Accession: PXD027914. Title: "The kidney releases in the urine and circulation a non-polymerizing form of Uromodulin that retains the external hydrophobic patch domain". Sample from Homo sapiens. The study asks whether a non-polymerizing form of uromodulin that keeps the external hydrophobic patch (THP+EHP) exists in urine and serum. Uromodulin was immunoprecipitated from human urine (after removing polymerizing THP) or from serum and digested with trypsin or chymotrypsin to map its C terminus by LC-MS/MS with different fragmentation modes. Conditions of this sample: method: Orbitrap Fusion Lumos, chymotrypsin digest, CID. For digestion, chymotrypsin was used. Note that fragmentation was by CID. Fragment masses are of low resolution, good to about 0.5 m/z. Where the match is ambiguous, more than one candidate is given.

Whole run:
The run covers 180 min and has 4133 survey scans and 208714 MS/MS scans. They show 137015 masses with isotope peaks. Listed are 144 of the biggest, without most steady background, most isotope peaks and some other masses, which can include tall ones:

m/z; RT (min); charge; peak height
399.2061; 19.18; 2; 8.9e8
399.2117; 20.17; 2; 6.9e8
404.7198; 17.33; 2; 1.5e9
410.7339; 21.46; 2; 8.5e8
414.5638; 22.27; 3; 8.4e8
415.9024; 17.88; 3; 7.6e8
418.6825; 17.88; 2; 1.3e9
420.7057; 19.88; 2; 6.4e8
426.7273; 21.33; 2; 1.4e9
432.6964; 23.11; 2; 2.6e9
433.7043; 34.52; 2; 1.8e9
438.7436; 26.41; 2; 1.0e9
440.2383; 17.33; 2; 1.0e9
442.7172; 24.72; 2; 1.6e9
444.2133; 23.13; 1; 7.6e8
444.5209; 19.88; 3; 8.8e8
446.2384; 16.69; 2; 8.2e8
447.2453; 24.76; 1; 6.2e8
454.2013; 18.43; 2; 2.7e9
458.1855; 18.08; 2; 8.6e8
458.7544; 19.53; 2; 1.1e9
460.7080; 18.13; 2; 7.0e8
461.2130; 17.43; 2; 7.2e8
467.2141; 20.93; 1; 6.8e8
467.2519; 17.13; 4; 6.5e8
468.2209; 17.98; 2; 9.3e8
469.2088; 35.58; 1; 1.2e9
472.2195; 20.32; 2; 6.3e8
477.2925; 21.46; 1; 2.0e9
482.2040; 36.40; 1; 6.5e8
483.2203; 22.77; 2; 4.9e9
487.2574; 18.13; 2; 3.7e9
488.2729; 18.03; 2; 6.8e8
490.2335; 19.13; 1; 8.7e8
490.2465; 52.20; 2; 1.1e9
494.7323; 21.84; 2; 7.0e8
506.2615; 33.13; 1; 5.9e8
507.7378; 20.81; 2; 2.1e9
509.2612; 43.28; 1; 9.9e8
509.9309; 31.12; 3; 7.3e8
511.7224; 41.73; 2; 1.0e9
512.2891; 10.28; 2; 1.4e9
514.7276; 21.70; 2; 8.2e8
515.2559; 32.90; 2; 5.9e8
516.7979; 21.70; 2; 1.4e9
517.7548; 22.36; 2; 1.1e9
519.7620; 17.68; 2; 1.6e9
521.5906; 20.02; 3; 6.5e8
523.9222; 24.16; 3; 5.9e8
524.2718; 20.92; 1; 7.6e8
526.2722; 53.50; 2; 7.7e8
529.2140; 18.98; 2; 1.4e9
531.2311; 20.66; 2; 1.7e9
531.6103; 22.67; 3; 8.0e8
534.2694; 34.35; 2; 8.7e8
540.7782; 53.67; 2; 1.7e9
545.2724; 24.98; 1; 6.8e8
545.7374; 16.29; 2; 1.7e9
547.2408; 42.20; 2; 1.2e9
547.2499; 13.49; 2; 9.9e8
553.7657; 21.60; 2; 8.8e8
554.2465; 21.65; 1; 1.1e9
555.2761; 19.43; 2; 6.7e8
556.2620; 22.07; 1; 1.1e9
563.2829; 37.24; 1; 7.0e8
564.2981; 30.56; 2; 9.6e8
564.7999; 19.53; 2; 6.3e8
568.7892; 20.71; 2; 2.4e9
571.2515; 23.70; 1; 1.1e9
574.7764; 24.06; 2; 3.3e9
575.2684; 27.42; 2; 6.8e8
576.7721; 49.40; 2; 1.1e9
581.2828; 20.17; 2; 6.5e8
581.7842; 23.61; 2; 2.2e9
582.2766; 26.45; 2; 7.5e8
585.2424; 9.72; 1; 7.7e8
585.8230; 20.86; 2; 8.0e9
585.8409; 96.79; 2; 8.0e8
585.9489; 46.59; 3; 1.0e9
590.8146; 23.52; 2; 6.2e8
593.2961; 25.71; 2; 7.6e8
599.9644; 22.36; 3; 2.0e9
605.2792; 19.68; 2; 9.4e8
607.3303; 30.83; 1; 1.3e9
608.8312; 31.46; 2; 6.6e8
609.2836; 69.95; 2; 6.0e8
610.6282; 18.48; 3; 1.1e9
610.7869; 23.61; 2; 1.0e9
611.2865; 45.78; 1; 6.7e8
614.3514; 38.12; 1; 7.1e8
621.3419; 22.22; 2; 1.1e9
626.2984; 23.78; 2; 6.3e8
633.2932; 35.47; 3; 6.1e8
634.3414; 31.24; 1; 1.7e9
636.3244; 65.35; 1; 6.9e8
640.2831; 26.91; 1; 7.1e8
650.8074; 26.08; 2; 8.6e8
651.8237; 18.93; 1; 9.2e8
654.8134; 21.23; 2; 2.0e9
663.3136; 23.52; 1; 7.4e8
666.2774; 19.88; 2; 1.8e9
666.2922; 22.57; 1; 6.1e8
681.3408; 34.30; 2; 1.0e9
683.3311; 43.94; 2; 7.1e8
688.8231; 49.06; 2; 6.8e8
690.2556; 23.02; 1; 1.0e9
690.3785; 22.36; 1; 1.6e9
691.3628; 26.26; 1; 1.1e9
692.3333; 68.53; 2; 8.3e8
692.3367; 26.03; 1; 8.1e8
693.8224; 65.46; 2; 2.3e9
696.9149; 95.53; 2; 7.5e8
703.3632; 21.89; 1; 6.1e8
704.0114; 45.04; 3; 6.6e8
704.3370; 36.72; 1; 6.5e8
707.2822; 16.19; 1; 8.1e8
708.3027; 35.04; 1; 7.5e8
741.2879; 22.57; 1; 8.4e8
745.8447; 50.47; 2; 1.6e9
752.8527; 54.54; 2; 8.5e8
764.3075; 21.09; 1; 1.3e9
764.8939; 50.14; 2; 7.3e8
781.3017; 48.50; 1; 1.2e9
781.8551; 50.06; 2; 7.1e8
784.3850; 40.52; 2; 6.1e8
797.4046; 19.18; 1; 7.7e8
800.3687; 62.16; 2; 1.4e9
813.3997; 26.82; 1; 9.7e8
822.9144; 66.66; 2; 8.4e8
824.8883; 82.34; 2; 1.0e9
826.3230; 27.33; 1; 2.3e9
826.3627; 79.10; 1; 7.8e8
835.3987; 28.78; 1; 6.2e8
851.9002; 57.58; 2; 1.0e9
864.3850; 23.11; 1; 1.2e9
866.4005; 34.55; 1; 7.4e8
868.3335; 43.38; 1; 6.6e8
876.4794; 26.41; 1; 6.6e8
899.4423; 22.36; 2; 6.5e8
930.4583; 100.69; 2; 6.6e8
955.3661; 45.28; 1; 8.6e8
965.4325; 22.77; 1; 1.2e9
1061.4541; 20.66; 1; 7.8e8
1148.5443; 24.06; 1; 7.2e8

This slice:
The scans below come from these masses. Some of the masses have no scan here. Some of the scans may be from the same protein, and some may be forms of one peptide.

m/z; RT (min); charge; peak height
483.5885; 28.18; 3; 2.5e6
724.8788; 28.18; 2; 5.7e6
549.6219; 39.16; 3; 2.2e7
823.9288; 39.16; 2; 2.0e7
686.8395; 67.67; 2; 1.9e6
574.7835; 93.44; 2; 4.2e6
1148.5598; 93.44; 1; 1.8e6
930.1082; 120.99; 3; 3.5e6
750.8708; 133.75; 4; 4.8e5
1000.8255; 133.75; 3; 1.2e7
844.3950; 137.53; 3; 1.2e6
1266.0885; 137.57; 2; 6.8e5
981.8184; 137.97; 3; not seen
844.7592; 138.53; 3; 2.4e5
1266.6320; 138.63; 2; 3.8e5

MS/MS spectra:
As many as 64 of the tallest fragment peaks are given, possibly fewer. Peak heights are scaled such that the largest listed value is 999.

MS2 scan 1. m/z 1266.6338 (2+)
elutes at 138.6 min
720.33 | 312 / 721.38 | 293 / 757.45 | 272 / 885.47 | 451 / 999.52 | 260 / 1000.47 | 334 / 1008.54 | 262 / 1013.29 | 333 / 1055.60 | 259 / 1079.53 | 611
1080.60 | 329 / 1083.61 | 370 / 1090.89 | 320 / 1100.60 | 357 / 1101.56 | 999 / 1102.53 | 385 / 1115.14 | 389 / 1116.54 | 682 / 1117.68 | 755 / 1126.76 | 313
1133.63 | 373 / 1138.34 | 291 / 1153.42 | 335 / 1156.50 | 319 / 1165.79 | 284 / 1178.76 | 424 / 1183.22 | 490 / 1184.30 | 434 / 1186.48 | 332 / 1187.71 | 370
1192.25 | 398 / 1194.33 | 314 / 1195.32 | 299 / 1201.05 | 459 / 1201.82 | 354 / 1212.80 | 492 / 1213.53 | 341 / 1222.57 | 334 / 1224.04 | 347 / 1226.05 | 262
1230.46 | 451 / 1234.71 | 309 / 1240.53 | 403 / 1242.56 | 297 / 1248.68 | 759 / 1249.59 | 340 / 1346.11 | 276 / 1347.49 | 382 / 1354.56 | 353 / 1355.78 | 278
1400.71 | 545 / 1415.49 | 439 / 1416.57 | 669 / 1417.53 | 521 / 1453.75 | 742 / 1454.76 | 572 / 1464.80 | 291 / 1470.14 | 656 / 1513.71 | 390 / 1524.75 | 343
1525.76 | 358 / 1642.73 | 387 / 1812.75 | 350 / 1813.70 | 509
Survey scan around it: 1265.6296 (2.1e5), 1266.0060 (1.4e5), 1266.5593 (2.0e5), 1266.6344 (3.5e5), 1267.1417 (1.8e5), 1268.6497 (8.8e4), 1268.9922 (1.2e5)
Peptide candidates:
  DIARQVADEGDALVAGGVSQTPSYL - 60%
  something unlisted - 40%
What each peak is: b14+ (1453.75); y11+ (1079.53); b14+ isotope (1454.76); y12+ (1178.76); b15+ isotope (1525.76); b13+ (1354.56); b15+ (1524.75); y11+ isotope (1080.60); y10+ (1008.54); b10+ (1055.60)

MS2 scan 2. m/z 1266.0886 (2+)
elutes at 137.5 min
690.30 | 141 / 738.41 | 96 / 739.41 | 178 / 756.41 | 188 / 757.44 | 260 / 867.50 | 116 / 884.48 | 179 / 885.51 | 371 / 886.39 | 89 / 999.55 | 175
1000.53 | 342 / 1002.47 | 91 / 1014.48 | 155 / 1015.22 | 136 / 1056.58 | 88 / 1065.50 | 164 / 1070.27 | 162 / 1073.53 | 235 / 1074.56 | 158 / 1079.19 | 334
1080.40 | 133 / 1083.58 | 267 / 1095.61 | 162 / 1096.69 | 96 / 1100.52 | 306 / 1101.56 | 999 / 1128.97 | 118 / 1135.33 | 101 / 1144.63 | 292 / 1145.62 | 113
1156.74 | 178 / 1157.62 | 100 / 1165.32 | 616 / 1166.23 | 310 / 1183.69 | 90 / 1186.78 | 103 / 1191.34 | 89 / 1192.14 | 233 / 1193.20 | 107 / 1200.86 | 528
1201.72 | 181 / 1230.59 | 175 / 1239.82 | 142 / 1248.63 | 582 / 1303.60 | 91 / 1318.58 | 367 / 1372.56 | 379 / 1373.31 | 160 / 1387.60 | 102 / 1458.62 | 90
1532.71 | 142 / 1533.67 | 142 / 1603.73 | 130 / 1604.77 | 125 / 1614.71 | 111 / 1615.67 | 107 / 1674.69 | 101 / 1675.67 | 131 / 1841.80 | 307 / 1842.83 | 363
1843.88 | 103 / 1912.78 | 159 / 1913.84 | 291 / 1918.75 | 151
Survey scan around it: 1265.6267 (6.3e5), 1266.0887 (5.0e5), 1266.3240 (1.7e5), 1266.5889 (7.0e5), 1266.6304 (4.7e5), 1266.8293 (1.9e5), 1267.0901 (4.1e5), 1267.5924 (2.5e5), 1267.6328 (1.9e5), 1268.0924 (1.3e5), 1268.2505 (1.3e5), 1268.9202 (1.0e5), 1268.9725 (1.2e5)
Peptide candidates:
  ISGQEVNEAAC[Carbamidomethyl]DIARQVADEGDAL - 99%
What each peak is: b22++ (1165.32); b23++ or y23-H2O++ (1200.86); y13+ (1372.56); b17+ isotope (1842.83); b20++ (1079.19); b17+ (1841.80); y11+ (1144.63); y10+ (1073.53); b10+ (999.55); b18+ (1912.78); y10+ isotope (1074.56); y14+ isotope (1533.67); y14+ (1532.71); y7+ (690.30); y16+ isotope (1675.67); y15+ (1603.73); y15+ isotope (1604.77); y11+ isotope (1145.62); b15+ (1614.71); b15+ isotope (1615.67); b13+ (1387.60); y16+ (1674.69); b14+ (1458.62); y10-NH3+ (1056.58)

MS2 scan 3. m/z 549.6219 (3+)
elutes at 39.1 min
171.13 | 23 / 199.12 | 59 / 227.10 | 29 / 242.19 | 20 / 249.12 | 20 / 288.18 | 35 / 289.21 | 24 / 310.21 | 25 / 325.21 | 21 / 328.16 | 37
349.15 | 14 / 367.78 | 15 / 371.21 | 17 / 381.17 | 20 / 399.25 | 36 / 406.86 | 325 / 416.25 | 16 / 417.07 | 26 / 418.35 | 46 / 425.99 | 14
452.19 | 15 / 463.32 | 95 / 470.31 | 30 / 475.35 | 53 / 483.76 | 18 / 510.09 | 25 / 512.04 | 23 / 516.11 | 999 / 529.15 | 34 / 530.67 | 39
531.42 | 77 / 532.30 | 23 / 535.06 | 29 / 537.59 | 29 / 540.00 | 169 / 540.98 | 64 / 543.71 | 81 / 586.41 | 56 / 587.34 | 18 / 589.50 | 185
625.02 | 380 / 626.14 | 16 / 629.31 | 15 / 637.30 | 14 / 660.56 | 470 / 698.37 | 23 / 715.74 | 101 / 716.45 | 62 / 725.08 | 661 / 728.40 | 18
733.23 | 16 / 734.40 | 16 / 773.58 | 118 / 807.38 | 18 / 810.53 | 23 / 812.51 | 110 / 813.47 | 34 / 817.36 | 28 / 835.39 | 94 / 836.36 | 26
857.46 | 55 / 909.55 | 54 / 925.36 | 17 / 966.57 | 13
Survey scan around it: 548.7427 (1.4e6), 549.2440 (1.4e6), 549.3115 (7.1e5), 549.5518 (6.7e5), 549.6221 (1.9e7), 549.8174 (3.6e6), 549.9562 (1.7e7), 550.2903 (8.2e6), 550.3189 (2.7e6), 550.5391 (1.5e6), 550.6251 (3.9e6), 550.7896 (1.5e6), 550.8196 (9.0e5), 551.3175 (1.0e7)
Peptide candidates:
  TPEAAVEHPEAVRQL - 99%
What each peak is: y14+++ (516.11); y13++ (725.08); y12++ (660.56); y11++ (625.02); y7++ (406.86); y10++ (589.50); y9++ (540.00); y14++ (773.58); y7+ (812.51); b13+++ (463.32); b8+ (835.39); precursor-H2O+++ (543.71); b2+ (199.12); y5+ (586.41); y8++ (475.35); b8++ (418.35); b3+ (328.16); y7+ isotope (813.47); b5+ (470.31); b8+ isotope (836.36); b3-H2O+ (310.21); a2+ (171.13); b7+ (698.37); y5+ isotope (587.34)

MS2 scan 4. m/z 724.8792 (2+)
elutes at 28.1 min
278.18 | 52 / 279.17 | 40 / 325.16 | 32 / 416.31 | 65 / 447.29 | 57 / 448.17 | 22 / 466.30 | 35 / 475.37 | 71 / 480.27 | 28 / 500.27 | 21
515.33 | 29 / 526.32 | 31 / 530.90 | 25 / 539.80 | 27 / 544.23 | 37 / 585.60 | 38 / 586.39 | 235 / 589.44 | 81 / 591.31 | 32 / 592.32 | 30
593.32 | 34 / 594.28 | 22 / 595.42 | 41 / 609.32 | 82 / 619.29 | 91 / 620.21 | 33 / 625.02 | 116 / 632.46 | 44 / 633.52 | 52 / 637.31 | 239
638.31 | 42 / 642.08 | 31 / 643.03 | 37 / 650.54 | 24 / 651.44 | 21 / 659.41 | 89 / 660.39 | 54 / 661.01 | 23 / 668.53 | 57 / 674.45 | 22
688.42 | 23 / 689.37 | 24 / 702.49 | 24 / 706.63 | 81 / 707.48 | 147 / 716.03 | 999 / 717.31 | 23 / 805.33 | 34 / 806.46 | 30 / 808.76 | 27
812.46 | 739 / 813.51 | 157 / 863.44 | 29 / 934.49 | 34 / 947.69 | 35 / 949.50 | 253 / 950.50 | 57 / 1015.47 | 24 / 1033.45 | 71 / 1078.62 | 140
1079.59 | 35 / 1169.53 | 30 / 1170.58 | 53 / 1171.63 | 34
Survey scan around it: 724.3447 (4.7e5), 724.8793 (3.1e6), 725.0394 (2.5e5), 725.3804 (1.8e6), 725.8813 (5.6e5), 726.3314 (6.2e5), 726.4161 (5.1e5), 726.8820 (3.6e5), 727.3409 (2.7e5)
Against scan 3, the neutral mass is about 198.10 Da lighter. Shared peaks include that scan's y5+, y7+, y9++, y10++ and y11++. Moved by the same mass: scan 3's b7+ to 500.27 (b5+ here), b8+ to 637.31 (b6+ here).
Peptide candidates:
  EAAVEHPEAVRQL - 99%
What each peak is: precursor-H2O++ (716.03); y7+ (812.46); y8+ (949.50); b6+ (637.31); y5+ (586.39); y7+ isotope (813.51); y9+ (1078.62); y11++ (625.02); b6-H2O+ (619.29); b12++ (659.41); a6+ (609.32); y10++ (589.44); b10+ (1033.45); y3+ (416.31); y8+ isotope (950.50); b6+ isotope (638.31); y9+ isotope (1079.59); b9+ (934.49); b6-H2O+ isotope (620.21); b8+ (863.44); y4+ (515.33); y9++ (539.80); b10-H2O+ (1015.47); b5+ (500.27)

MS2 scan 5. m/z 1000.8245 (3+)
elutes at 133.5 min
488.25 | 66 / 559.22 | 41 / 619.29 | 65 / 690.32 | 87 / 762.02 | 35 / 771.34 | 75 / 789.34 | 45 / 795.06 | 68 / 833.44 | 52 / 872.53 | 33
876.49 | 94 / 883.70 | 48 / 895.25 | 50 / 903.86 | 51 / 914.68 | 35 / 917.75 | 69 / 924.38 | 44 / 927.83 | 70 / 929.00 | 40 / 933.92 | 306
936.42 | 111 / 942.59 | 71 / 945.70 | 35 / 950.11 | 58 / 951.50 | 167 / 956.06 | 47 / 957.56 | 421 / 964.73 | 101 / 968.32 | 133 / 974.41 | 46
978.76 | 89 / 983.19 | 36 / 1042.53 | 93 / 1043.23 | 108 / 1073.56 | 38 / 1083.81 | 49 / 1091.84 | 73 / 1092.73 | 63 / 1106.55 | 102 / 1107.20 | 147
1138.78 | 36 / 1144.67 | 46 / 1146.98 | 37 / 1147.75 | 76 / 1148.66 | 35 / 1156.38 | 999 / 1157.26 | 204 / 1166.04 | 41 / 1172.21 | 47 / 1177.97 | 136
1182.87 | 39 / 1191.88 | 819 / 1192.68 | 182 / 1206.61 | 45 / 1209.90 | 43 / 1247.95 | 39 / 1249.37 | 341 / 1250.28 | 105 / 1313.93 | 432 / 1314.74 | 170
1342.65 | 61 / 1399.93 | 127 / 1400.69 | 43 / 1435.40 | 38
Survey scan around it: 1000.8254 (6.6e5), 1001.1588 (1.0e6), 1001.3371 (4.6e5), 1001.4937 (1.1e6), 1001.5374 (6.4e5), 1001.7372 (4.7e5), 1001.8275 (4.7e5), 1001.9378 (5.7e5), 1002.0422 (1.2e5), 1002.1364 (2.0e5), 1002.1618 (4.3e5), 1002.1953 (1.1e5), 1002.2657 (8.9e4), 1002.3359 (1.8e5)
Compared with scan 2, this peptide measures about 469.29 Da heavier. Shared peaks include scan 2's y7+ and y11+. Moved by the same mass, divided by the ion's charge: that scan's b20++ to 1313.93 (b24++ here), b22++ to 1399.93 (b26++ here).
Peptide candidates:
  VLEKISGQEVNEAAC[Carbamidomethyl]DIARQVADEGDAL - 99%
What each peak is: b21++ (1156.38); b22++ (1191.88); b24++ (1313.93); b27+++ (957.56); b23++ (1249.37); b26+++ (933.92); b26++ (1399.93); b20++ (1106.55); b18++ (964.73); b24+++ (876.49); b19++ (1042.53); y7+ (690.32); y6+ (619.29); y11+ (1144.67); y8+ (789.34); y22++ (1166.04); b27++ (1435.40); b16++ (872.53)

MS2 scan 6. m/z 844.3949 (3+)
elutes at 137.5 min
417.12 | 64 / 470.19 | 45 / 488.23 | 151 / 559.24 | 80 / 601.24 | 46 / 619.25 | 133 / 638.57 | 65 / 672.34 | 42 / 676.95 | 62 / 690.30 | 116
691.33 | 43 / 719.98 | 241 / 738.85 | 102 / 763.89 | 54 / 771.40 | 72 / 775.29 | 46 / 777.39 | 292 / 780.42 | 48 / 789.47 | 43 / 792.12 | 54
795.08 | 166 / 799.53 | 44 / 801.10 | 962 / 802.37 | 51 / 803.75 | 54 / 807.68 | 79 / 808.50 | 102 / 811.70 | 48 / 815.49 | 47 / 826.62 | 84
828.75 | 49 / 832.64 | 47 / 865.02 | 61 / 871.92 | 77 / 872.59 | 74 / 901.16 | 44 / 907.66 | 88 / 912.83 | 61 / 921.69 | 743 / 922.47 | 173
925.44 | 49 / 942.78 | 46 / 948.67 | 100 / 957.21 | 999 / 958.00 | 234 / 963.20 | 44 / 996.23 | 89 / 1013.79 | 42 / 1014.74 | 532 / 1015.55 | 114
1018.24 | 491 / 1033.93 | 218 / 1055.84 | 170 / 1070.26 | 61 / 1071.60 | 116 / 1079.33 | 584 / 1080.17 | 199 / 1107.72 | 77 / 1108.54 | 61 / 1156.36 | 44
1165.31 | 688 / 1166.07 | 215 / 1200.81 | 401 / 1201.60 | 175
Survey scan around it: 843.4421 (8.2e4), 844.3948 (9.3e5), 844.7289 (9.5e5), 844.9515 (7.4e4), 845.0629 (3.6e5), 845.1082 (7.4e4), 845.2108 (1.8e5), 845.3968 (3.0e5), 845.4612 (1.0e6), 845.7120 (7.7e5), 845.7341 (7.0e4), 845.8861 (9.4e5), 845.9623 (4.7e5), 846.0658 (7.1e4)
The same neutral mass as scan 2, at another charge and at about the same time. The peaks in common include that scan's b20++, b22++ and y7+.
Peptide candidates:
  ISGQEVNEAAC[Carbamidomethyl]DIARQVADEGDAL - 90%
What each peak is: b18++ (957.21); b17++ (921.69); b22++ (1165.31); b20++ (1079.33); b19++ (1014.74); b23++ (1200.81); y6+ (619.25); y7+ (690.30); b16++ (871.92); b21++ (1107.72); y8-H2O+ (771.40); y15++ (802.37); y6-H2O+ (601.24); y7+ isotope (691.33); y8+ (789.47); y7-H2O+ (672.34)

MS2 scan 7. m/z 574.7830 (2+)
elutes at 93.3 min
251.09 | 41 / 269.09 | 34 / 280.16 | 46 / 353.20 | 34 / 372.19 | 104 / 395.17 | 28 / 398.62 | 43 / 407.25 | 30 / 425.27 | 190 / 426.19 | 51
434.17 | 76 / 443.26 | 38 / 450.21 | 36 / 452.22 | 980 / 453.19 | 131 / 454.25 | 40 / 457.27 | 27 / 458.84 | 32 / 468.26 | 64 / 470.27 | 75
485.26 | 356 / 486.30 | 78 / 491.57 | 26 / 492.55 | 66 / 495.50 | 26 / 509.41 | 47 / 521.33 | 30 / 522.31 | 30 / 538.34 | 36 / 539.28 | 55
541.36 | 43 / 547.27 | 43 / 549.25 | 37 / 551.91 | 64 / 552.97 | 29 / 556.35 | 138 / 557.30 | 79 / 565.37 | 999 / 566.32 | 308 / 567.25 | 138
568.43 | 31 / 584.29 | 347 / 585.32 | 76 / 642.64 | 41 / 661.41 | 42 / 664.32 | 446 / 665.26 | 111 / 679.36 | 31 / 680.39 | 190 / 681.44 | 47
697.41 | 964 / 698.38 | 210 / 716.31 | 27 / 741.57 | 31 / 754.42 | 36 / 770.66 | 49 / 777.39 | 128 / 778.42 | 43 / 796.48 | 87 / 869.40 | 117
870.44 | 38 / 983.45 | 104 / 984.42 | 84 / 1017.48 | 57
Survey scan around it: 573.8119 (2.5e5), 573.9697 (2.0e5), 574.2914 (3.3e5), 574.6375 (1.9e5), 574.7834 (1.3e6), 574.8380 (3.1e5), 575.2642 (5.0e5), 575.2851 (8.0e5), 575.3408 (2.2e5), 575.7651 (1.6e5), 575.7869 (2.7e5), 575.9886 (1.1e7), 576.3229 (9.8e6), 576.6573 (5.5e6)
Peptide candidates:
  NAGEIVIGDGGF - 99%
What each peak is: y6+ (565.37); y5+ (452.22); b7+ (697.41); y7+ (664.32); b5+ (485.26); b6+ (584.29); b7+ isotope (698.38); b7-NH3+ (680.39); a6+ (556.35); y5+ isotope (453.19); y8+ (777.39); b9+ (869.40); y7+ isotope (665.26); b11+ (983.45); b4+ (372.19); b5+ isotope (486.30); y5-H2O+ (434.17); b6+ isotope (585.32); b5-NH3+ (468.26); b7-NH3+ isotope (681.44); y3+ (280.16); y8+ isotope (778.42); y6-H2O+ (547.27); b9+ isotope (870.44); b8+ (754.42); b7-H2O+ (679.36); y4+ (395.17); a5+ (457.27)

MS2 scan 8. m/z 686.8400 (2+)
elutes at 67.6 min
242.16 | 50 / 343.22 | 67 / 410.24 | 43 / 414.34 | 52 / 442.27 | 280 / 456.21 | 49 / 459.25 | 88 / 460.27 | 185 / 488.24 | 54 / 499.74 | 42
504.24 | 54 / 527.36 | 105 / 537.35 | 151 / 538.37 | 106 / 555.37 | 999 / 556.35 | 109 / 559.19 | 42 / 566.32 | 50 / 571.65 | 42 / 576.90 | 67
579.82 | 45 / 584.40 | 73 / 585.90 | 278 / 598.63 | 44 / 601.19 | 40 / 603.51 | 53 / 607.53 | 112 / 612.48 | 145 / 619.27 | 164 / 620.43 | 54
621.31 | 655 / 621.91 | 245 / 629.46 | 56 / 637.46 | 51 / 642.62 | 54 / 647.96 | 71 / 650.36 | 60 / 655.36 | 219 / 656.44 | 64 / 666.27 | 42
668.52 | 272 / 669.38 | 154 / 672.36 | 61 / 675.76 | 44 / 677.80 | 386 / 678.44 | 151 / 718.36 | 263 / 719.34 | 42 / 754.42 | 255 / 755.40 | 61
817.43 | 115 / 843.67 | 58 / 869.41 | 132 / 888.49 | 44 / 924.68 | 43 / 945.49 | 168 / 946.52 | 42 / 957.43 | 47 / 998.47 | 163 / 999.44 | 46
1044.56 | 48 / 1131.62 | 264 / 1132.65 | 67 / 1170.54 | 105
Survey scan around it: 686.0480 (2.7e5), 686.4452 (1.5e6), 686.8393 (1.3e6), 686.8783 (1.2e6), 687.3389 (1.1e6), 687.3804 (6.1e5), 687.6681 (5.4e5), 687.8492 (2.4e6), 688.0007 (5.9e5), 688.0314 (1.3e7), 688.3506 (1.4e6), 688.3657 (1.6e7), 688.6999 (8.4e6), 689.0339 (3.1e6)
Compared with scan 2, the neutral mass is about 1158.50 Da lighter. Moved by the same mass, divided by the ion's charge: scan 2's b15+ to 456.21 (b4+ here), b18+ to 754.42 (b7+ here), b22++ to 585.90 (b11++ here).
Peptide candidates:
  DIARQVADEGDAL - 98%
What each peak is: b12++ (621.31); precursor-H2O++ (677.80); b11++ (585.90); b7+ (754.42); a6+ (655.36); y6+ (619.27); b9+ (998.47); y10++ (537.35); b8+ (869.41); b11+ (1170.54); b5+ (584.40); y7-H2O+ (672.36); b7+ isotope (755.40); y12++ (629.46); y6+ isotope (620.43); y5+ (504.24); b5-H2O+ (566.32); b4+ (456.21); b9+ isotope (999.44); b6-NH3+ (666.27); y6-H2O+ (601.19)

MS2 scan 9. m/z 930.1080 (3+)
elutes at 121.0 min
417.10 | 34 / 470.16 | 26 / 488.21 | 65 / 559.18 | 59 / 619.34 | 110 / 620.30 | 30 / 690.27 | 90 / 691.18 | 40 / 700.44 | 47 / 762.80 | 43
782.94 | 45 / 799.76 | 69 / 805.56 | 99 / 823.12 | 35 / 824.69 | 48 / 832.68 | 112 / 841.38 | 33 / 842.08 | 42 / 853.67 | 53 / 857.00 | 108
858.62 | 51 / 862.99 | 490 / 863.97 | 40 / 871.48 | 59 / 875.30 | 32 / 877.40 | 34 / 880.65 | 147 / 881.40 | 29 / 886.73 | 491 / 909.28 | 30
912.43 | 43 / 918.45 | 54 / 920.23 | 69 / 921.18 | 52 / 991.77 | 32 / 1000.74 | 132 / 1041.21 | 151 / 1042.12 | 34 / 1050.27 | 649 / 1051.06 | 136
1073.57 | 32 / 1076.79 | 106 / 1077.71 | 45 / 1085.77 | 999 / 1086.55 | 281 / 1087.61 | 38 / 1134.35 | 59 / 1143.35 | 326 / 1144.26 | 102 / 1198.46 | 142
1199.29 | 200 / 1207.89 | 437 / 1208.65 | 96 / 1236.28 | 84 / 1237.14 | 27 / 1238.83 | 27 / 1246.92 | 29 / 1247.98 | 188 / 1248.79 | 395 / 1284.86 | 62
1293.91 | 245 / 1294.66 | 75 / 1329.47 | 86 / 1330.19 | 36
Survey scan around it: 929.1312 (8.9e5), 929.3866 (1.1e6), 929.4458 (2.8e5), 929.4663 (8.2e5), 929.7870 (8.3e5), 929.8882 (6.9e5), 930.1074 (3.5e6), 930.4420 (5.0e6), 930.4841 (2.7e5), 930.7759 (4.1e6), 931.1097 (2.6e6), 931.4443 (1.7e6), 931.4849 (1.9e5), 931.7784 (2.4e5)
Against scan 5, the neutral mass is about 212.15 Da lighter. Shared peaks include scan 5's y6+ and y7+. Moved by the same mass, divided by the ion's charge: scan 5's b18++ to 858.62 (b16++ here), b20++ to 1000.74 (b18++ here), b21++ to 1050.27 (b19++ here), b22++ to 1085.77 (b20++ here), b23++ to 1143.35 (b21++ here).
Peptide candidates:
  EKISGQEVNEAAC[Carbamidomethyl]DIARQVADEGDAL - 90%
What each peak is: b20++ (1085.77); b19++ (1050.27); b25+++ (886.73); b24+++ (862.99); b22++ (1207.89); b21++ (1143.35); b24++ (1293.91); b19-H2O++ (1041.21); b22-H2O++ (1198.46); b18++ (1000.74); y6+ (619.34); b20-H2O++ (1076.79); b22+++ (805.56); y7+ (690.27); b25++ (1329.47); b23++ (1236.28); b8+ (871.48); b16++ (858.62); y7+ isotope (691.18); y25++ (1330.19); b15++ (823.12); y6+ isotope (620.30)

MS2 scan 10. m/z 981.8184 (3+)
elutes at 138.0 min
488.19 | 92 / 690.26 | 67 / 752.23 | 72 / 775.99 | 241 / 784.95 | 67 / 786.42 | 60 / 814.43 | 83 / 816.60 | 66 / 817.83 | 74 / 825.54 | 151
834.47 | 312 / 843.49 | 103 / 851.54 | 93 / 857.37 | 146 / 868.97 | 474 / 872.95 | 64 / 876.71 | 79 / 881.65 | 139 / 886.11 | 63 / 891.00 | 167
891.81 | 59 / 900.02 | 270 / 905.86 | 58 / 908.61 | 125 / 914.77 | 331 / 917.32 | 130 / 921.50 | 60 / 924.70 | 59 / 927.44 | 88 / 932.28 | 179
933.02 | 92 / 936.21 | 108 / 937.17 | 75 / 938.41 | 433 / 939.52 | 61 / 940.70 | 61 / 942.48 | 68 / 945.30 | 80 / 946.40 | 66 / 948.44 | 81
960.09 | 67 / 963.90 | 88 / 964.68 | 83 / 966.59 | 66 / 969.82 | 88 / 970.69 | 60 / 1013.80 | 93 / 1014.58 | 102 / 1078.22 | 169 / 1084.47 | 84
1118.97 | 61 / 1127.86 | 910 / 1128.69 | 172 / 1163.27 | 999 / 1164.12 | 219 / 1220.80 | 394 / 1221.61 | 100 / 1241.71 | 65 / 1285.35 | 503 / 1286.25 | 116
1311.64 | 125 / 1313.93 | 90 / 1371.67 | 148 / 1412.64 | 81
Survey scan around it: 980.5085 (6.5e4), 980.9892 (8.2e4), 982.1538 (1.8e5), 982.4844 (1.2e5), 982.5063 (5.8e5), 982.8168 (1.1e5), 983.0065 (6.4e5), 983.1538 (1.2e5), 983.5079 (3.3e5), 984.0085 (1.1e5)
Compared with scan 5, the neutral mass is about 57.02 Da lighter. Shared peaks include scan 5's y7+. Moved by the same mass, divided by the ion's charge: scan 5's b18++ to 936.21, b20++ to 1078.22, b21++ to 1127.86, b22++ to 1163.27, b23++ to 1220.80.
Peptide candidates:
  VLEKISGQEVNEAACDIARQVADEGDAL - 90%
What each peak is: b22++ (1163.27); b21++ (1127.86); b24++ (1285.35); b27+++ (938.41); b23++ (1220.80); b26+++ (914.77); b22+++ (775.99); b20++ (1078.22); b24+++ (857.37); y9+ (917.32); b18++ (936.21); b25++ (1313.93); b23+++ (814.43); y7+ (690.26); b9-H2O+ (966.59); b15++ (786.42)

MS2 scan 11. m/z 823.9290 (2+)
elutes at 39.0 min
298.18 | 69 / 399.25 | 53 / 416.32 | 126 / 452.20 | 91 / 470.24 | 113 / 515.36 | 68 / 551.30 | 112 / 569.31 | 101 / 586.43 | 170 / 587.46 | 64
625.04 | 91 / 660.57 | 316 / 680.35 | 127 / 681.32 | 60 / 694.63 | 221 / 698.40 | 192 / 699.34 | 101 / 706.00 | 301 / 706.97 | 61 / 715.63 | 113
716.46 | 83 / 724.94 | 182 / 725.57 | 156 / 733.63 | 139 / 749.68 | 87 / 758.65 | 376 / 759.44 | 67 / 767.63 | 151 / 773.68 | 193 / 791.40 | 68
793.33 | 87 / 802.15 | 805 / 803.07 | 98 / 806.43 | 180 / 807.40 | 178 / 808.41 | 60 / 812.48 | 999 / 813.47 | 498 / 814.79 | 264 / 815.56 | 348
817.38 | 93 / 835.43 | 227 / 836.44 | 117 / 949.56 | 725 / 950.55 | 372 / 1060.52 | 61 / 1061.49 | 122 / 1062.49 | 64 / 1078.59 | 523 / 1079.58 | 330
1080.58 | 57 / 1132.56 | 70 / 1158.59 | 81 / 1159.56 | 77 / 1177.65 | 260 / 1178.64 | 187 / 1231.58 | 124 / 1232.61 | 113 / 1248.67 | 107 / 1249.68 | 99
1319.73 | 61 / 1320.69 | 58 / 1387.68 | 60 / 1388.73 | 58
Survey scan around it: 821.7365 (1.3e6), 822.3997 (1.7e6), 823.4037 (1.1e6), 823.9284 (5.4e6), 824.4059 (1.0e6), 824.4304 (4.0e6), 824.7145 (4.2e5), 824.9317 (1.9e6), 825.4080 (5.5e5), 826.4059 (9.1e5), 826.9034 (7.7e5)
Same neutral mass as scan 3, in a different charge state and at about the same time. Shared peaks include scan 3's b7+, b8+, y5+, y7+, y11++, y12++, y13++ and y14++.
Peptide candidates:
  TPEAAVEHPEAVRQL - 99%
What each peak is: y7+ (812.48); y8+ (949.56); y9+ (1078.59); y7+ isotope (813.47); b14++ (758.65); y8+ isotope (950.55); y9+ isotope (1079.58); y12++ (660.57); precursor-H2O++ (814.79); y10+ (1177.65); b8+ (835.43); b13++ (694.63); y14++ (773.68); b7+ (698.40); y10+ isotope (1178.64); y13++ (724.94); y5+ (586.43); b7-H2O+ (680.35); y3+ (416.32); b12+ (1231.58); b10+ (1061.49); b8+ isotope (836.44); b12+ isotope (1232.61); b5+ (470.24); b6-H2O+ (551.30); y11+ (1248.67); b6+ (569.31); b7+ isotope (699.34); y11+ isotope (1249.68); b8-H2O+ (817.38); y11++ (625.04); b5-H2O+ (452.20); b11+ (1132.56); y4+ (515.36); y5+ isotope (587.46); b10+ isotope (1062.49); y9-H2O+ (1060.52); y12+ (1319.73); b13+ (1387.68); b7-H2O+ isotope (681.32); y12+ isotope (1320.69); b13+ isotope (1388.73)

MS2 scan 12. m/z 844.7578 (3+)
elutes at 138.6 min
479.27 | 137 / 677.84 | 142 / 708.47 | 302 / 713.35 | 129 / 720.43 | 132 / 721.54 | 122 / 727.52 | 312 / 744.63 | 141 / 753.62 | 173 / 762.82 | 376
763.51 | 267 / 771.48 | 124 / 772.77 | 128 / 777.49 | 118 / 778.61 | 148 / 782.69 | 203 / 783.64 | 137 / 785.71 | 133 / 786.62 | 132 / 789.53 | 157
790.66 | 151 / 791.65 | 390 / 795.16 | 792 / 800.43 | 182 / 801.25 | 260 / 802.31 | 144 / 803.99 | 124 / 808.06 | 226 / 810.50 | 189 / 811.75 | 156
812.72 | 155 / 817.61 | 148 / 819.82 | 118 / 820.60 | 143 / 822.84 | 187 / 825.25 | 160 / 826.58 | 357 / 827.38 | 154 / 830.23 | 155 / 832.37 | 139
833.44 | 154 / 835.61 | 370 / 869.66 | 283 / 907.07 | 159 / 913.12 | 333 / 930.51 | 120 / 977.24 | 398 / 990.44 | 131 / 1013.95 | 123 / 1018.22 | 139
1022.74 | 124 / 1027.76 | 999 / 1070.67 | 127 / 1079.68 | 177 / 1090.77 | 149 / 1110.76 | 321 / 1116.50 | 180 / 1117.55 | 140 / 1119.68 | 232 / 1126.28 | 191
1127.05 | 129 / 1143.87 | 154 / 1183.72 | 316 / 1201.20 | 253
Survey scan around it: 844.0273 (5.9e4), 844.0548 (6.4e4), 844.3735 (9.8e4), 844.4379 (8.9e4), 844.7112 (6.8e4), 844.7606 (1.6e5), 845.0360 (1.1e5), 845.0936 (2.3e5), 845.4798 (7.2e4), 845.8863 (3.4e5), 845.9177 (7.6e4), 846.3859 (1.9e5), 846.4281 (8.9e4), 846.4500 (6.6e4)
Peptide candidates:
  DIARQVADEGDALVAGGVSQTPSYL - 99%
What each peak is: b21++ (1027.76); b20++ (977.24); b16++ (791.65); b15++ (762.82); b19++ (913.12); b23-H2O++ (1110.76); b14++ (727.52); y6+ (708.47); b18++ or b8+ (869.66); b24++ (1201.20); b23++ (1119.68); y11+ (1079.68); b13++ (677.84); y4+ (479.27); y7-H2O+ (777.49)

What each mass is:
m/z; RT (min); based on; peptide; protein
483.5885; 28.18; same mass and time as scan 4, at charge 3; EAAVEHPEAVRQL; BHMT
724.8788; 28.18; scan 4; EAAVEHPEAVRQL; BHMT
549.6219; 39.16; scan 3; TPEAAVEHPEAVRQL; BHMT
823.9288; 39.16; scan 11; TPEAAVEHPEAVRQL; BHMT
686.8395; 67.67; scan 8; DIARQVADEGDAL; BHMT
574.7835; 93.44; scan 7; NAGEIVIGDGGF; BHMT
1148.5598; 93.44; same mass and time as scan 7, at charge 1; NAGEIVIGDGGF; BHMT
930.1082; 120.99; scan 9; EKISGQEVNEAAC[Carbamidomethyl]DIARQVADEGDAL; BHMT
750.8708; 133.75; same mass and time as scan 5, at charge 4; VLEKISGQEVNEAAC[Carbamidomethyl]DIARQVADEGDAL; BHMT
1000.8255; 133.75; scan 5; VLEKISGQEVNEAAC[Carbamidomethyl]DIARQVADEGDAL; BHMT
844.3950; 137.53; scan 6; ISGQEVNEAAC[Carbamidomethyl]DIARQVADEGDAL; BHMT
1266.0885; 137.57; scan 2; ISGQEVNEAAC[Carbamidomethyl]DIARQVADEGDAL; BHMT
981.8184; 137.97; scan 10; VLEKISGQEVNEAACDIARQVADEGDAL; BHMT
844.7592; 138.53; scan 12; DIARQVADEGDALVAGGVSQTPSYL; BHMT
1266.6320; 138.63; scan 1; DIARQVADEGDALVAGGVSQTPSYL (uncertain); BHMT, if the peptide is right

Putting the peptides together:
- Scans 2, 3, 4, 5, 6, 7, 8, 9, 10, 11 and 12: 8 peptides of Betaine--homocysteine S-methyltransferase 1 (BHMT, Q93088). These scans cover residues 18-29, 45-59 and 90-129 of its 406 residues. Scan 1 may belong here too.